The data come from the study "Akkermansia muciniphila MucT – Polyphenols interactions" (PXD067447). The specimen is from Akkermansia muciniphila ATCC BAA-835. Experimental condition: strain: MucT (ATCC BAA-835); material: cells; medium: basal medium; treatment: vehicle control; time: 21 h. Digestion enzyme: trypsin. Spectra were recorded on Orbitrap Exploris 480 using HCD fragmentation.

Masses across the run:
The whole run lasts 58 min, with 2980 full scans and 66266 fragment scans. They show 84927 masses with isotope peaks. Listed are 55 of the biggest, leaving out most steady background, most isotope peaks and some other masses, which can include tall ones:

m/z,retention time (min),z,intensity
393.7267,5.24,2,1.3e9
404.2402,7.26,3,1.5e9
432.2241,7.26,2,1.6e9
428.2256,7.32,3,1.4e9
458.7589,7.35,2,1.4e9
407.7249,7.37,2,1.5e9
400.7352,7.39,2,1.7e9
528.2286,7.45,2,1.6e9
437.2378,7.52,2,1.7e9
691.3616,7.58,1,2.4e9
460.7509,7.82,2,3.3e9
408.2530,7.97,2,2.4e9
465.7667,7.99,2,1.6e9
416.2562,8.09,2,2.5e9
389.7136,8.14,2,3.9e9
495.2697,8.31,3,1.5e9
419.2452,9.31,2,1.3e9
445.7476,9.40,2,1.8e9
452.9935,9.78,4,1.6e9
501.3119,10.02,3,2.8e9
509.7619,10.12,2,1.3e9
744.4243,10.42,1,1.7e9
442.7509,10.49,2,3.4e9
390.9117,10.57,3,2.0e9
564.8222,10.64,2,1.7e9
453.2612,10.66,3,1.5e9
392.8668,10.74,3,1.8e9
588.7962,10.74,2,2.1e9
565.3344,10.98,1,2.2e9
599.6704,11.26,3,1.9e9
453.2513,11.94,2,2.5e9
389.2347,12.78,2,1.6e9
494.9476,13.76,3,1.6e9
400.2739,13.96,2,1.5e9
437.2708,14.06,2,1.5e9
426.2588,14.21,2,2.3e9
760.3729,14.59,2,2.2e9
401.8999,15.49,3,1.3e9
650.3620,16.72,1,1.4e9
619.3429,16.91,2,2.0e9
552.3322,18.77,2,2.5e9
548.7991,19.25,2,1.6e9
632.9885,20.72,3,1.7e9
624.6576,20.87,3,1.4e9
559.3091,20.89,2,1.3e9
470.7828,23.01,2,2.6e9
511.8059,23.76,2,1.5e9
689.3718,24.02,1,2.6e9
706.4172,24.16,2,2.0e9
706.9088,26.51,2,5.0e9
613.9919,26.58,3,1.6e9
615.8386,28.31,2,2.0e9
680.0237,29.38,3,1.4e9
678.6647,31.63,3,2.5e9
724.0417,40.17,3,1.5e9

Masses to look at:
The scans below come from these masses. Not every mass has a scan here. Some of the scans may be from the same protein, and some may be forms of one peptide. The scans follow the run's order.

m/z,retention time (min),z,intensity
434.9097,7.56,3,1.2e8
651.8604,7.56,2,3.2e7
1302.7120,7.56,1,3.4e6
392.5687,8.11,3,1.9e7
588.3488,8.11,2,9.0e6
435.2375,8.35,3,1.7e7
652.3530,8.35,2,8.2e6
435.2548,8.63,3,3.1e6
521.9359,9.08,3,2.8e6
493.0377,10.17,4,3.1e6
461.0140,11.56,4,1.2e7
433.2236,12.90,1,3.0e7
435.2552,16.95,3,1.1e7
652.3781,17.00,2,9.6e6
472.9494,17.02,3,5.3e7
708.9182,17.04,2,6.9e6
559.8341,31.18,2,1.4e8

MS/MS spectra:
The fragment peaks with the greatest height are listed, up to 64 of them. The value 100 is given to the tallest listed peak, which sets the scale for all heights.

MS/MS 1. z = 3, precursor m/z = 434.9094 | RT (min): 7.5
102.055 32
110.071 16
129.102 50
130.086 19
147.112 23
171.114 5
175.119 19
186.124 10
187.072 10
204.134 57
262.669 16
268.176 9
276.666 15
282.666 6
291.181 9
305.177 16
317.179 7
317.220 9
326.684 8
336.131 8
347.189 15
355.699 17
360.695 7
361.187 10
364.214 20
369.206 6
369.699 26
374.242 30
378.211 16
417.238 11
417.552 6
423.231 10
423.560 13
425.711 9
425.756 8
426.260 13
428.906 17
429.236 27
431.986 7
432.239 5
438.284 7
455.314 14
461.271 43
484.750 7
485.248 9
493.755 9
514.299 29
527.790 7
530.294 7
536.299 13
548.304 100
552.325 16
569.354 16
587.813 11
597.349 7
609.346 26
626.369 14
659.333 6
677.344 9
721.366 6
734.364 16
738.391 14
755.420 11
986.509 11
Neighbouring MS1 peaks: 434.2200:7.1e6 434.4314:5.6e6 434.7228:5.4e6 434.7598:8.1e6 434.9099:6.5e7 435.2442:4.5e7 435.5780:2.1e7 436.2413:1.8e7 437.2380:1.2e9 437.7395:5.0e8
Candidate sequences:
1. KRLGNGESSGLGK (99%)
Source protein: Large ribosomal subunit protein uL15 (rplO, B2UQM8)
Fragment matches:
102.055 → Imm-E
129.102 → y(1)-H2O
130.086 → y(1)-NH3
147.112 → y(1)
171.114 → internal LG
186.124 → y(2)-H2O
187.072 → internal GE
204.134 → y(2)
268.176 → b(2)-NH3
276.666 → b(5)-NH3²⁺
305.177 → b(6)-NH3²⁺
317.220 → y(3)
369.206 → b(7)-H2O²⁺
369.699 → b(7)-NH3²⁺
374.242 → y(4)
378.211 → b(7)²⁺
428.906 → prec-H2O³⁺
429.236 → prec-NH3³⁺
438.284 → b(4)-NH3
455.314 → b(4)
461.271 → y(5)
484.750 → b(10)-H2O²⁺
485.248 → b(10)-NH3²⁺
493.755 → b(10)²⁺
530.294 → y(6)-H2O
548.304 → y(6)
552.325 → b(5)-NH3
569.354 → b(5)
587.813 → y(12)²⁺
609.346 → b(6)-NH3
626.369 → b(6)
659.333 → y(7)-H2O
677.344 → y(7)
734.364 → y(8)
738.391 → b(7)-NH3
755.420 → b(7)
986.509 → b(10)

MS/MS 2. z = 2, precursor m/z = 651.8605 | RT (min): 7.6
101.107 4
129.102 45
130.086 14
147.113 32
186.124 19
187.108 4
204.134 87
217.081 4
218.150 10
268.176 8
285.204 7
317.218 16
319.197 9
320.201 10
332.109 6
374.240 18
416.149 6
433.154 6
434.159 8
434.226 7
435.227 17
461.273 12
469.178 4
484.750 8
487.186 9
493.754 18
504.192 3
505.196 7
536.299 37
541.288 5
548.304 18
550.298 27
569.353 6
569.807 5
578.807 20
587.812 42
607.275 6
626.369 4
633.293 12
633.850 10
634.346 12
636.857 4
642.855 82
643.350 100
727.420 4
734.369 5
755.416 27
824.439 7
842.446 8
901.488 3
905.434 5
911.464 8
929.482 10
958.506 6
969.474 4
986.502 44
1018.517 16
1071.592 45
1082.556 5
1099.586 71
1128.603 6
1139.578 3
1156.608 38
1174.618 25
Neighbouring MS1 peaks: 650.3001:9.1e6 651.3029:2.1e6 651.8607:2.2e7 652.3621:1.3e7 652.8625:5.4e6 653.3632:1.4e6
Same neutral mass as scan 1, at another charge and at about the same time. Recurring here: scan 1's y(1), y(2), y(3), y(4), y(5), y(6), y(8) and y(12)²⁺.
Candidate sequences:
1. KRLGNGESSGLGK (99%)
Source protein: Large ribosomal subunit protein uL15 (rplO, B2UQM8)
Fragment matches:
101.107 → a(1)
129.102 → y(1)-H2O
130.086 → y(1)-NH3
147.113 → y(1)
186.124 → y(2)-H2O
187.108 → y(2)-NH3
204.134 → y(2)
217.081 → internal ES
268.176 → b(2)-NH3
285.204 → b(2)
317.218 → y(3)
374.240 → y(4)
461.273 → y(5)
484.750 → b(10)-H2O²⁺
493.754 → b(10)²⁺
541.288 → b(11)-H2O²⁺
548.304 → y(6)
550.298 → b(11)²⁺
569.353 → b(5)
569.807 → b(12)-H2O²⁺
578.807 → b(12)²⁺
587.812 → y(12)²⁺
626.369 → b(6)
642.855 → prec-H2O²⁺
643.350 → prec-NH3²⁺
727.420 → a(7)
734.369 → y(8)
755.416 → b(7)
824.439 → b(8)-H2O
842.446 → b(8)
901.488 → a(9)
905.434 → y(10)
911.464 → b(9)-H2O
929.482 → b(9)
958.506 → a(10)
969.474 → b(10)-NH3
986.502 → b(10)
1018.517 → y(11)
1071.592 → a(11)
1082.556 → b(11)-NH3
1099.586 → b(11)
1139.578 → b(12)-NH3
1156.608 → b(12)
1174.618 → y(12)

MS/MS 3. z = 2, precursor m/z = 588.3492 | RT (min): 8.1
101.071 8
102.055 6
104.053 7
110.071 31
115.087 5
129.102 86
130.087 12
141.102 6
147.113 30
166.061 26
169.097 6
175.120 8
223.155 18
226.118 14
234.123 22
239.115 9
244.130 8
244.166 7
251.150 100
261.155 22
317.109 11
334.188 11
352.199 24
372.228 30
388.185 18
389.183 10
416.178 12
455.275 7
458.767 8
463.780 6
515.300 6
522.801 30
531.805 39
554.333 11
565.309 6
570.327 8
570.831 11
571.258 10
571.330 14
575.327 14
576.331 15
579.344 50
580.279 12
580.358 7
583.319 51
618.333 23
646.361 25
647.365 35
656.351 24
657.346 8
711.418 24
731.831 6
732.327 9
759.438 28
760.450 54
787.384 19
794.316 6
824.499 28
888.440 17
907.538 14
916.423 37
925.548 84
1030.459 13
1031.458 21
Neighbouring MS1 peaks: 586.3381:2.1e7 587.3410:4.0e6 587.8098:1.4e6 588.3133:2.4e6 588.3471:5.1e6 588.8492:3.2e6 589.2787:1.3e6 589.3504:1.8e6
Candidate sequences:
1. LHTIKPNPGAK (99%)
Source protein: Large ribosomal subunit protein uL15 (rplO, B2UQM8)
Fragment matches:
110.071 → Imm-H
129.102 → y(1)-H2O
130.087 → y(1)-NH3
147.113 → y(1)
223.155 → a(2)
226.118 → internal PGA
239.115 → internal HT
251.150 → b(2)
334.188 → b(3)-H2O
352.199 → b(3)
372.228 → y(4)
515.300 → b(10)²⁺
522.801 → y(10)-H2O²⁺
531.805 → y(10)²⁺
579.344 → prec-H2O²⁺
583.319 → y(6)
711.418 → y(7)
824.499 → y(8)
907.538 → y(9)-H2O
925.548 → y(9)

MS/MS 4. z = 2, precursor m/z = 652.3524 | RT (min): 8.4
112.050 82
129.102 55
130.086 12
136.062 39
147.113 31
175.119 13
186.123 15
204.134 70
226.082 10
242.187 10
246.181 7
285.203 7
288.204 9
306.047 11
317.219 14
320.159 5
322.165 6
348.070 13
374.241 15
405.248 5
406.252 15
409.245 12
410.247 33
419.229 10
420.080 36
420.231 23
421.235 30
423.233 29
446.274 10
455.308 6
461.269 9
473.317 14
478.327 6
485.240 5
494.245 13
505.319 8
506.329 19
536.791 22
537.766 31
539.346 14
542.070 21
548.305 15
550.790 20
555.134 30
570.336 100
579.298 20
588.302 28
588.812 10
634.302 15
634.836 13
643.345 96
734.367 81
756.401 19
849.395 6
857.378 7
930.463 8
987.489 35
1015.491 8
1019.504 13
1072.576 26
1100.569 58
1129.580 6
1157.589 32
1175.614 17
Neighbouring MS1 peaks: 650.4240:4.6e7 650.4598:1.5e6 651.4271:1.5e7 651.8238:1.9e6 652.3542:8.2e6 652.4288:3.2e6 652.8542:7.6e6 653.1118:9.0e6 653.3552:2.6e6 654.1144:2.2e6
Relative to scan 2, the neutral mass is about 0.98 Da heavier. The peaks in common include that scan's b(2), y(1), y(2), y(3), y(4), y(5), y(6) and y(8). Shifted by that mass, divided by the ion's charge: that scan's b(5) to 570.336, b(7) to 756.401, b(9) to 930.463, b(10) to 987.489, b(10)²⁺ to 494.245.
Candidate sequences:
1. KRLGN(+0.98)GESSGLGK (99%)
Source protein: Large ribosomal subunit protein uL15 (rplO, B2UQM8)
Fragment matches:
129.102 → y(1)-H2O
130.086 → y(1)-NH3
147.113 → y(1)
186.123 → y(2)-H2O
204.134 → y(2)
285.203 → b(2)
317.219 → y(3)
374.241 → y(4)
455.308 → b(4)
461.269 → y(5)
485.240 → b(10)-H2O²⁺
494.245 → b(10)²⁺
548.305 → y(6)
550.790 → b(11)²⁺
570.336 → b(5)
579.298 → b(12)²⁺
588.302 → y(12)²⁺
643.345 → prec-H2O²⁺
734.367 → y(8)
756.401 → b(7)
849.395 → y(9)
930.463 → b(9)
987.489 → b(10)
1019.504 → y(11)
1072.576 → a(11)
1100.569 → b(11)
1157.589 → b(12)
1175.614 → y(12)

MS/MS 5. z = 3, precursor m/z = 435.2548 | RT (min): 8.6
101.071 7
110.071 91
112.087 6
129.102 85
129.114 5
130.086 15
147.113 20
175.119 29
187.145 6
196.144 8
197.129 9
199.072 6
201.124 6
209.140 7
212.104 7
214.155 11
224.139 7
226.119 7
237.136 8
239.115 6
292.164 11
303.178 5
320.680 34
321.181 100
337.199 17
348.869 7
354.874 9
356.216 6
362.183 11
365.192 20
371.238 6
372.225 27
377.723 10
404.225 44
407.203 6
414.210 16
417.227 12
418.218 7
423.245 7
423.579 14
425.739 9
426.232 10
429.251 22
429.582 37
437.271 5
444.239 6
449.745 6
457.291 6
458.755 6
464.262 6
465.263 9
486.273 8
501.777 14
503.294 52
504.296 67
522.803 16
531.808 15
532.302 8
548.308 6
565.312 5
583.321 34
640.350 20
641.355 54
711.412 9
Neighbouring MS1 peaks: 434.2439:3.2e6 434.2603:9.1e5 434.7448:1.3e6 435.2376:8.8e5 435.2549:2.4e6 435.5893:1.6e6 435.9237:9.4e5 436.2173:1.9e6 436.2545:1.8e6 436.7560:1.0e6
Against scan 3, the neutral mass is about 128.06 Da heavier. Shared peaks include scan 3's y(1), y(4), y(6), y(7) and y(10)²⁺.
Candidate sequences:
1. QLHTIKPNPGAK (99%)
Source protein: Large ribosomal subunit protein uL15 (rplO, B2UQM8)
Fragment matches:
101.071 → a(1)
110.071 → Imm-H
129.102 → y(1)-H2O
130.086 → y(1)-NH3
147.113 → y(1)
201.124 → y(2)-NH3
214.155 → a(2)
224.139 → b(2)-H2O
226.119 → internal PGA
292.164 → y(6)²⁺
354.874 → y(10)³⁺
356.216 → y(7)²⁺
362.183 → b(3)-NH3
372.225 → y(4)
429.251 → prec-H2O³⁺
429.582 → prec-NH3³⁺
486.273 → y(5)
522.803 → y(10)-H2O²⁺
531.808 → y(10)²⁺
583.321 → y(6)
711.412 → y(7)

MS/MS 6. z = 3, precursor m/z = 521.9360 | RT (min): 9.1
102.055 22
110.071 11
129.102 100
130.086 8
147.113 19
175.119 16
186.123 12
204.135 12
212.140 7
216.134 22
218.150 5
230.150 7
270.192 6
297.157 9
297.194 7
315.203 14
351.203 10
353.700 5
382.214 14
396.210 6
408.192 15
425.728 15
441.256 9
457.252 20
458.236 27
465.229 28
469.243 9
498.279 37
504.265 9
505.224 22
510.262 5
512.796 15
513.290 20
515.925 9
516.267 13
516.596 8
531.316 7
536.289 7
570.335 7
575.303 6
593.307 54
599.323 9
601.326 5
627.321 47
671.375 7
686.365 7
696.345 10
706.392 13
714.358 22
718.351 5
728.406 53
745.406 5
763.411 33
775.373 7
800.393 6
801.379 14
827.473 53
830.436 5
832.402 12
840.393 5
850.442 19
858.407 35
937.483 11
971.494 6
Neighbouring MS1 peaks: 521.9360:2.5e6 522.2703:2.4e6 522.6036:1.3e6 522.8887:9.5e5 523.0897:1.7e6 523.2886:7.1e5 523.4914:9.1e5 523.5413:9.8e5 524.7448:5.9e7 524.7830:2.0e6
Candidate sequences:
1. RLGNGESSGLGKTCGK (99%)
Source protein: Large ribosomal subunit protein uL15 (rplO, B2UQM8)
Fragment matches:
102.055 → Imm-E
129.102 → y(1)-H2O
130.086 → y(1)-NH3
147.113 → y(1)
186.123 → y(2)-H2O
204.135 → y(2)
212.140 → internal KT-H2O
230.150 → internal KT
270.192 → b(2)
297.157 → y(6)²⁺
353.700 → y(7)²⁺
382.214 → y(8)²⁺
408.192 → y(4)
425.728 → y(9)²⁺
441.256 → b(4)
469.243 → y(10)²⁺
498.279 → b(5)
515.925 → prec-H2O³⁺
516.267 → prec-NH3³⁺
536.289 → y(5)
575.303 → y(6)-H2O
593.307 → y(6)
599.323 → a(6)
627.321 → b(6)
696.345 → b(7)-H2O
706.392 → y(7)
714.358 → b(7)
745.406 → y(8)-H2O
763.411 → y(8)
801.379 → b(8)
840.393 → b(9)-H2O
850.442 → y(9)
858.407 → b(9)
937.483 → y(10)
971.494 → b(10)

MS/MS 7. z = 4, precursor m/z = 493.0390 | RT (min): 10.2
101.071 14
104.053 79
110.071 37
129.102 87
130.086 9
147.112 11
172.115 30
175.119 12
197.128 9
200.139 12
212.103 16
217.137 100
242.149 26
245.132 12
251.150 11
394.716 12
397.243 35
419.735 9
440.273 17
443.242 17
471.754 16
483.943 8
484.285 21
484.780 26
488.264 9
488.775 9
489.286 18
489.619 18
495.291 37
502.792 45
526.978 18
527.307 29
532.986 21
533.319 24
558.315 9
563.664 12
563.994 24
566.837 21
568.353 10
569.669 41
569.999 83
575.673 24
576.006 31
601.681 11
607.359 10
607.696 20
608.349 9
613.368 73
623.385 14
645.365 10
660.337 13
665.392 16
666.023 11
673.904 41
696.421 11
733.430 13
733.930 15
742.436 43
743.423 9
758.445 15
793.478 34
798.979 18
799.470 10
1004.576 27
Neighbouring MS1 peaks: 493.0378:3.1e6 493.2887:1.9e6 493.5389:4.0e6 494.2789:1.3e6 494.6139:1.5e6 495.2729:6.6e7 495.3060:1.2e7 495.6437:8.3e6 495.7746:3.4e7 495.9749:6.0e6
Candidate sequences:
1. MLQLHTIKPNPGAKHRK (99%)
Source protein: Large ribosomal subunit protein uL15 (rplO, B2UQM8)
Fragment matches:
101.071 → Imm-Q
104.053 → Imm-M
110.071 → Imm-H
129.102 → y(1)-H2O
130.086 → y(1)-NH3
147.112 → y(1)
200.139 → internal AK
212.103 → internal PN
217.137 → a(2)
242.149 → internal LQ
245.132 → b(2)
251.150 → internal LH
397.243 → y(7)²⁺
440.273 → y(3)
495.291 → y(13)³⁺
502.792 → y(9)²⁺
532.986 → y(14)³⁺
533.319 → y(14)³⁺ iso1
566.837 → y(10)²⁺
575.673 → y(15)³⁺
576.006 → y(15)³⁺ iso1
608.349 → b(16)³⁺
613.368 → y(16)³⁺
623.385 → y(11)²⁺
665.392 → y(12)-NH3²⁺
673.904 → y(12)²⁺
696.421 → y(6)
733.430 → y(13)-H2O²⁺
733.930 → y(13)-H2O²⁺ iso1
742.436 → y(13)²⁺
793.478 → y(7)
798.979 → y(14)²⁺
1004.576 → y(9)

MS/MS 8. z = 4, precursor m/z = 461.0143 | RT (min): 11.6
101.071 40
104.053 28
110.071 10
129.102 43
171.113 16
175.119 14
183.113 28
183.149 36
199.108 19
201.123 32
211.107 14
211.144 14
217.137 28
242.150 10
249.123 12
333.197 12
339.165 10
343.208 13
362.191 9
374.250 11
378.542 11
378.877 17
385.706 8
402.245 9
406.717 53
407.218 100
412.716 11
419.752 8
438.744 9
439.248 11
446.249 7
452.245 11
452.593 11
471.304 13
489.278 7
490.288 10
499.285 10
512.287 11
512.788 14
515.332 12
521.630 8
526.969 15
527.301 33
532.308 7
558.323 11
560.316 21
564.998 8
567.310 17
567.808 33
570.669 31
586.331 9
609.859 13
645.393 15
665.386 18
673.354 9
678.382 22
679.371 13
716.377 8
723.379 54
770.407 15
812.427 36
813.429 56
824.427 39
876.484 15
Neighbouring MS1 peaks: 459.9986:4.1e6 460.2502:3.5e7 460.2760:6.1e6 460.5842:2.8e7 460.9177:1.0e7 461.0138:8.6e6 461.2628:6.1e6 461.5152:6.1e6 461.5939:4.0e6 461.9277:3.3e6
Compared with scan 7, the neutral mass is about 128.10 Da lighter. Shifted by that mass, divided by the ion's charge: scan 7's y(7) to 665.386 (y(6) here), y(7)²⁺ to 333.197 (y(6)²⁺ here), y(9) to 876.484 (y(8) here), y(9)²⁺ to 438.744 (y(8)²⁺ here), y(12)²⁺ to 609.859 (y(11)²⁺ here).
Candidate sequences:
1. MLQLHTIKPNPGAKHR (90%)
Source protein: Large ribosomal subunit protein uL15 (rplO, B2UQM8)
Fragment matches:
101.071 → Imm-Q
104.053 → Imm-M
110.071 → Imm-H
175.119 → y(1)
217.137 → a(2)
333.197 → y(6)²⁺
438.744 → y(8)²⁺
452.593 → y(12)³⁺
490.288 → y(13)³⁺
570.669 → y(15)³⁺
609.859 → y(11)²⁺
665.386 → y(6)
678.382 → y(12)²⁺
876.484 → y(8)
Probable second peptide in the scan: KLEQLPDGPEKK, charge 3, m/z 461.26; its peaks: b(4) 499.285, y(5) 558.323, y(6) 673.354, y(7) 770.407

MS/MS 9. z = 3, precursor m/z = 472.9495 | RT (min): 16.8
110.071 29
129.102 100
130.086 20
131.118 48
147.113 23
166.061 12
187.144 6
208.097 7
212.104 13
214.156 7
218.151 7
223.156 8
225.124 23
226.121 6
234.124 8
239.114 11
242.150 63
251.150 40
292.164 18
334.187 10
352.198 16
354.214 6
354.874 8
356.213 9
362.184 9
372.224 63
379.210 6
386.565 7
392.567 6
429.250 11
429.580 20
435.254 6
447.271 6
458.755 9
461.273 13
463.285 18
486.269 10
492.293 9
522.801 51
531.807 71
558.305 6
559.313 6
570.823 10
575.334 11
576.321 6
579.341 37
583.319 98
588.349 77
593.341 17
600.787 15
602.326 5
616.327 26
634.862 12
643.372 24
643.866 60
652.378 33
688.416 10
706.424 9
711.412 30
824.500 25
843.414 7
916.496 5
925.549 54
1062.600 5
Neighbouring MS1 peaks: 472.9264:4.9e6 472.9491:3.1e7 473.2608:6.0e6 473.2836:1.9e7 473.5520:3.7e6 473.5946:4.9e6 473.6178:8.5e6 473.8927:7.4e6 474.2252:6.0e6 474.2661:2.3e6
Compared with scan 5, this peptide measures about 113.08 Da heavier. The peaks in common include that scan's y(4), y(5), y(6), y(6)²⁺, y(7), y(7)²⁺, y(10)²⁺ and y(10)³⁺.
Candidate sequences:
1. LQLHTIKPNPGAK (99%)
Source protein: Large ribosomal subunit protein uL15 (rplO, B2UQM8)
Fragment matches:
110.071 → Imm-H
129.102 → y(1)-H2O
130.086 → y(1)-NH3
147.113 → y(1)
212.104 → internal PN
214.156 → a(2)
218.151 → y(2)
223.156 → internal LH-CO
225.124 → b(2)-NH3
226.121 → internal PGA
239.114 → internal HT
242.150 → b(2)
251.150 → internal LH
292.164 → y(6)²⁺
334.187 → internal LHT-H2O
352.198 → internal LHT
354.214 → y(4)-H2O
354.874 → y(10)³⁺
356.213 → y(7)²⁺
372.224 → y(4)
379.210 → internal QLH
392.567 → y(11)³⁺
435.254 → y(12)³⁺
486.269 → y(5)
492.293 → b(4)
522.801 → y(10)-H2O²⁺
531.807 → y(10)²⁺
575.334 → b(5)-H2O
579.341 → y(11)-H2O²⁺
583.319 → y(6)
588.349 → y(11)²⁺
593.341 → b(5)
643.372 → y(12)-H2O²⁺
643.866 → y(12)-NH3²⁺
652.378 → y(12)²⁺
688.416 → b(6)-H2O
706.424 → b(6)
711.412 → y(7)
824.500 → y(8)
925.549 → y(9)
1062.600 → y(10)

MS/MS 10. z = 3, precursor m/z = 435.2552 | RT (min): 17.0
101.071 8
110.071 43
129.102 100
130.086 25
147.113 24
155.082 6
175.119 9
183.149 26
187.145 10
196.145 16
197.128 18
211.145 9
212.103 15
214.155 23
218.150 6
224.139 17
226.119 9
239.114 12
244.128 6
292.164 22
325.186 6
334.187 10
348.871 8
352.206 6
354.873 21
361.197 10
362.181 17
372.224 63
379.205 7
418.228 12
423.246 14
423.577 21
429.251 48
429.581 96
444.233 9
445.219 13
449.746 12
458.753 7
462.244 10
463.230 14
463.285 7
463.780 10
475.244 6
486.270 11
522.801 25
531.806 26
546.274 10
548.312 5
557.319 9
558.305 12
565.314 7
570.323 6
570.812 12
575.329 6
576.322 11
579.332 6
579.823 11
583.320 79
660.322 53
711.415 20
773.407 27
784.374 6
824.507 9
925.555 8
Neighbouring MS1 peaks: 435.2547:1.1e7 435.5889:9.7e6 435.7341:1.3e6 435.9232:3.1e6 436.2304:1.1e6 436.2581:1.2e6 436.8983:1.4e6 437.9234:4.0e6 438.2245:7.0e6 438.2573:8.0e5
The same precursor as scan 5, but 8 min later. Recurring here: scan 5's y(1), y(4), y(5), y(6), y(6)²⁺, y(7), y(10)²⁺ and y(10)³⁺.
Candidate sequences:
1. QLHTIKPNPGAK (99%)
Source protein: Large ribosomal subunit protein uL15 (rplO, B2UQM8)
Fragment matches:
101.071 → a(1)
110.071 → Imm-H
129.102 → y(1)-H2O
130.086 → y(1)-NH3
147.113 → y(1)
155.082 → internal PG
212.103 → internal PN
214.155 → a(2)
218.150 → y(2)
224.139 → b(2)-H2O
226.119 → internal PGA
239.114 → internal HT
292.164 → y(6)²⁺
354.873 → y(10)³⁺
361.197 → b(3)-H2O
362.181 → b(3)-NH3
372.224 → y(4)
379.205 → b(3)
429.251 → prec-H2O³⁺
429.581 → prec-NH3³⁺
462.244 → b(4)-H2O
463.230 → b(4)-NH3
486.270 → y(5)
522.801 → y(10)-H2O²⁺
531.806 → y(10)²⁺
570.323 → b(11)-H2O²⁺
570.812 → b(11)-NH3²⁺
575.329 → b(5)-H2O
579.332 → b(11)²⁺
583.320 → y(6)
711.415 → y(7)
824.507 → y(8)
925.555 → y(9)

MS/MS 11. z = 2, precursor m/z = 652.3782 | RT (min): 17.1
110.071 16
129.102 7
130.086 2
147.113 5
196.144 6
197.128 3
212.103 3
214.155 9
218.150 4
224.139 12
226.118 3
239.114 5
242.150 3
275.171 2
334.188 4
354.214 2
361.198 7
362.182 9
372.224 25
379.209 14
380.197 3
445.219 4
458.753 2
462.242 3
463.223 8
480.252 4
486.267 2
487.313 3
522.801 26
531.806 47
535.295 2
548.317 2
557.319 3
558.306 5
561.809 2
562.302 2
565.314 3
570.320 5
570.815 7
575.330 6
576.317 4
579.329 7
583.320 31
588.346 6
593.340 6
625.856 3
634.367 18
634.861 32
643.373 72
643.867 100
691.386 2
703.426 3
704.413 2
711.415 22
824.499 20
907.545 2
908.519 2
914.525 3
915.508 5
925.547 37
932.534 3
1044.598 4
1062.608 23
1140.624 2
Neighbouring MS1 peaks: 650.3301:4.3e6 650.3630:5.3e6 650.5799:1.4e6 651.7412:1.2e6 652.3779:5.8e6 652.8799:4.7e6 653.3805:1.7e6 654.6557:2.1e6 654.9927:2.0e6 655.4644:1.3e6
Same neutral mass as scan 5, at another charge, but 8 min later. Shared peaks include that scan's y(1), y(4), y(5), y(6), y(7) and y(10)²⁺.
Candidate sequences:
1. QLHTIKPNPGAK (99%)
Source protein: Large ribosomal subunit protein uL15 (rplO, B2UQM8)
Fragment matches:
110.071 → Imm-H
129.102 → y(1)-H2O
130.086 → y(1)-NH3
147.113 → y(1)
212.103 → internal PN
214.155 → a(2)
218.150 → y(2)
224.139 → b(2)-H2O
226.118 → internal PGA
239.114 → internal HT
242.150 → b(2)
275.171 → y(3)
354.214 → y(4)-H2O
361.198 → b(3)-H2O
362.182 → b(3)-NH3
372.224 → y(4)
379.209 → b(3)
462.242 → b(4)-H2O
480.252 → b(4)
486.267 → y(5)
522.801 → y(10)-H2O²⁺
531.806 → y(10)²⁺
535.295 → b(10)-NH3²⁺
570.320 → b(11)-H2O²⁺
570.815 → b(11)-NH3²⁺
575.330 → b(5)-H2O
576.317 → b(5)-NH3
579.329 → b(11)²⁺
583.320 → y(6)
588.346 → y(11)²⁺
593.340 → b(5)
643.373 → prec-H2O²⁺
643.867 → prec-NH3²⁺
703.426 → b(6)-H2O
704.413 → b(6)-NH3
711.415 → y(7)
824.499 → y(8)
908.519 → y(9)-NH3
914.525 → b(8)-H2O
915.508 → b(8)-NH3
925.547 → y(9)
932.534 → b(8)
1044.598 → y(10)-H2O
1062.608 → y(10)
1140.624 → b(11)-NH3

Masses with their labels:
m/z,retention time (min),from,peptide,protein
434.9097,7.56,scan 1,KRLGNGESSGLGK,rplO
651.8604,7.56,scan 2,KRLGNGESSGLGK,rplO
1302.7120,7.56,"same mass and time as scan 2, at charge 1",KRLGNGESSGLGK,rplO
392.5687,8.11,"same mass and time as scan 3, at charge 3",LHTIKPNPGAK,rplO
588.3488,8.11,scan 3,LHTIKPNPGAK,rplO
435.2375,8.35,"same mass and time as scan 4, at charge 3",KRLGN(+0.98)GESSGLGK,rplO
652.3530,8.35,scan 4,KRLGN(+0.98)GESSGLGK,rplO
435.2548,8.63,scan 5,QLHTIKPNPGAK,rplO
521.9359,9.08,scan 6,RLGNGESSGLGKTCGK,rplO
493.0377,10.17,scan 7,MLQLHTIKPNPGAKHRK,rplO
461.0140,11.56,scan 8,MLQLHTIKPNPGAKHR,rplO
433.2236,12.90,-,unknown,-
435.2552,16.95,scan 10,QLHTIKPNPGAK,rplO
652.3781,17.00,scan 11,QLHTIKPNPGAK,rplO
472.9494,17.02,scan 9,LQLHTIKPNPGAK,rplO
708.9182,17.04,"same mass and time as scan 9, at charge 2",LQLHTIKPNPGAK,rplO
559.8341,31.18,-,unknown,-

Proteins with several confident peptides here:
- Scans 1, 2, 3, 4, 5, 6, 7, 8, 9, 10 and 11: 7 peptides of Large ribosomal subunit protein uL15 (rplO, B2UQM8). These scans cover residues 1-34 of its 152 residues.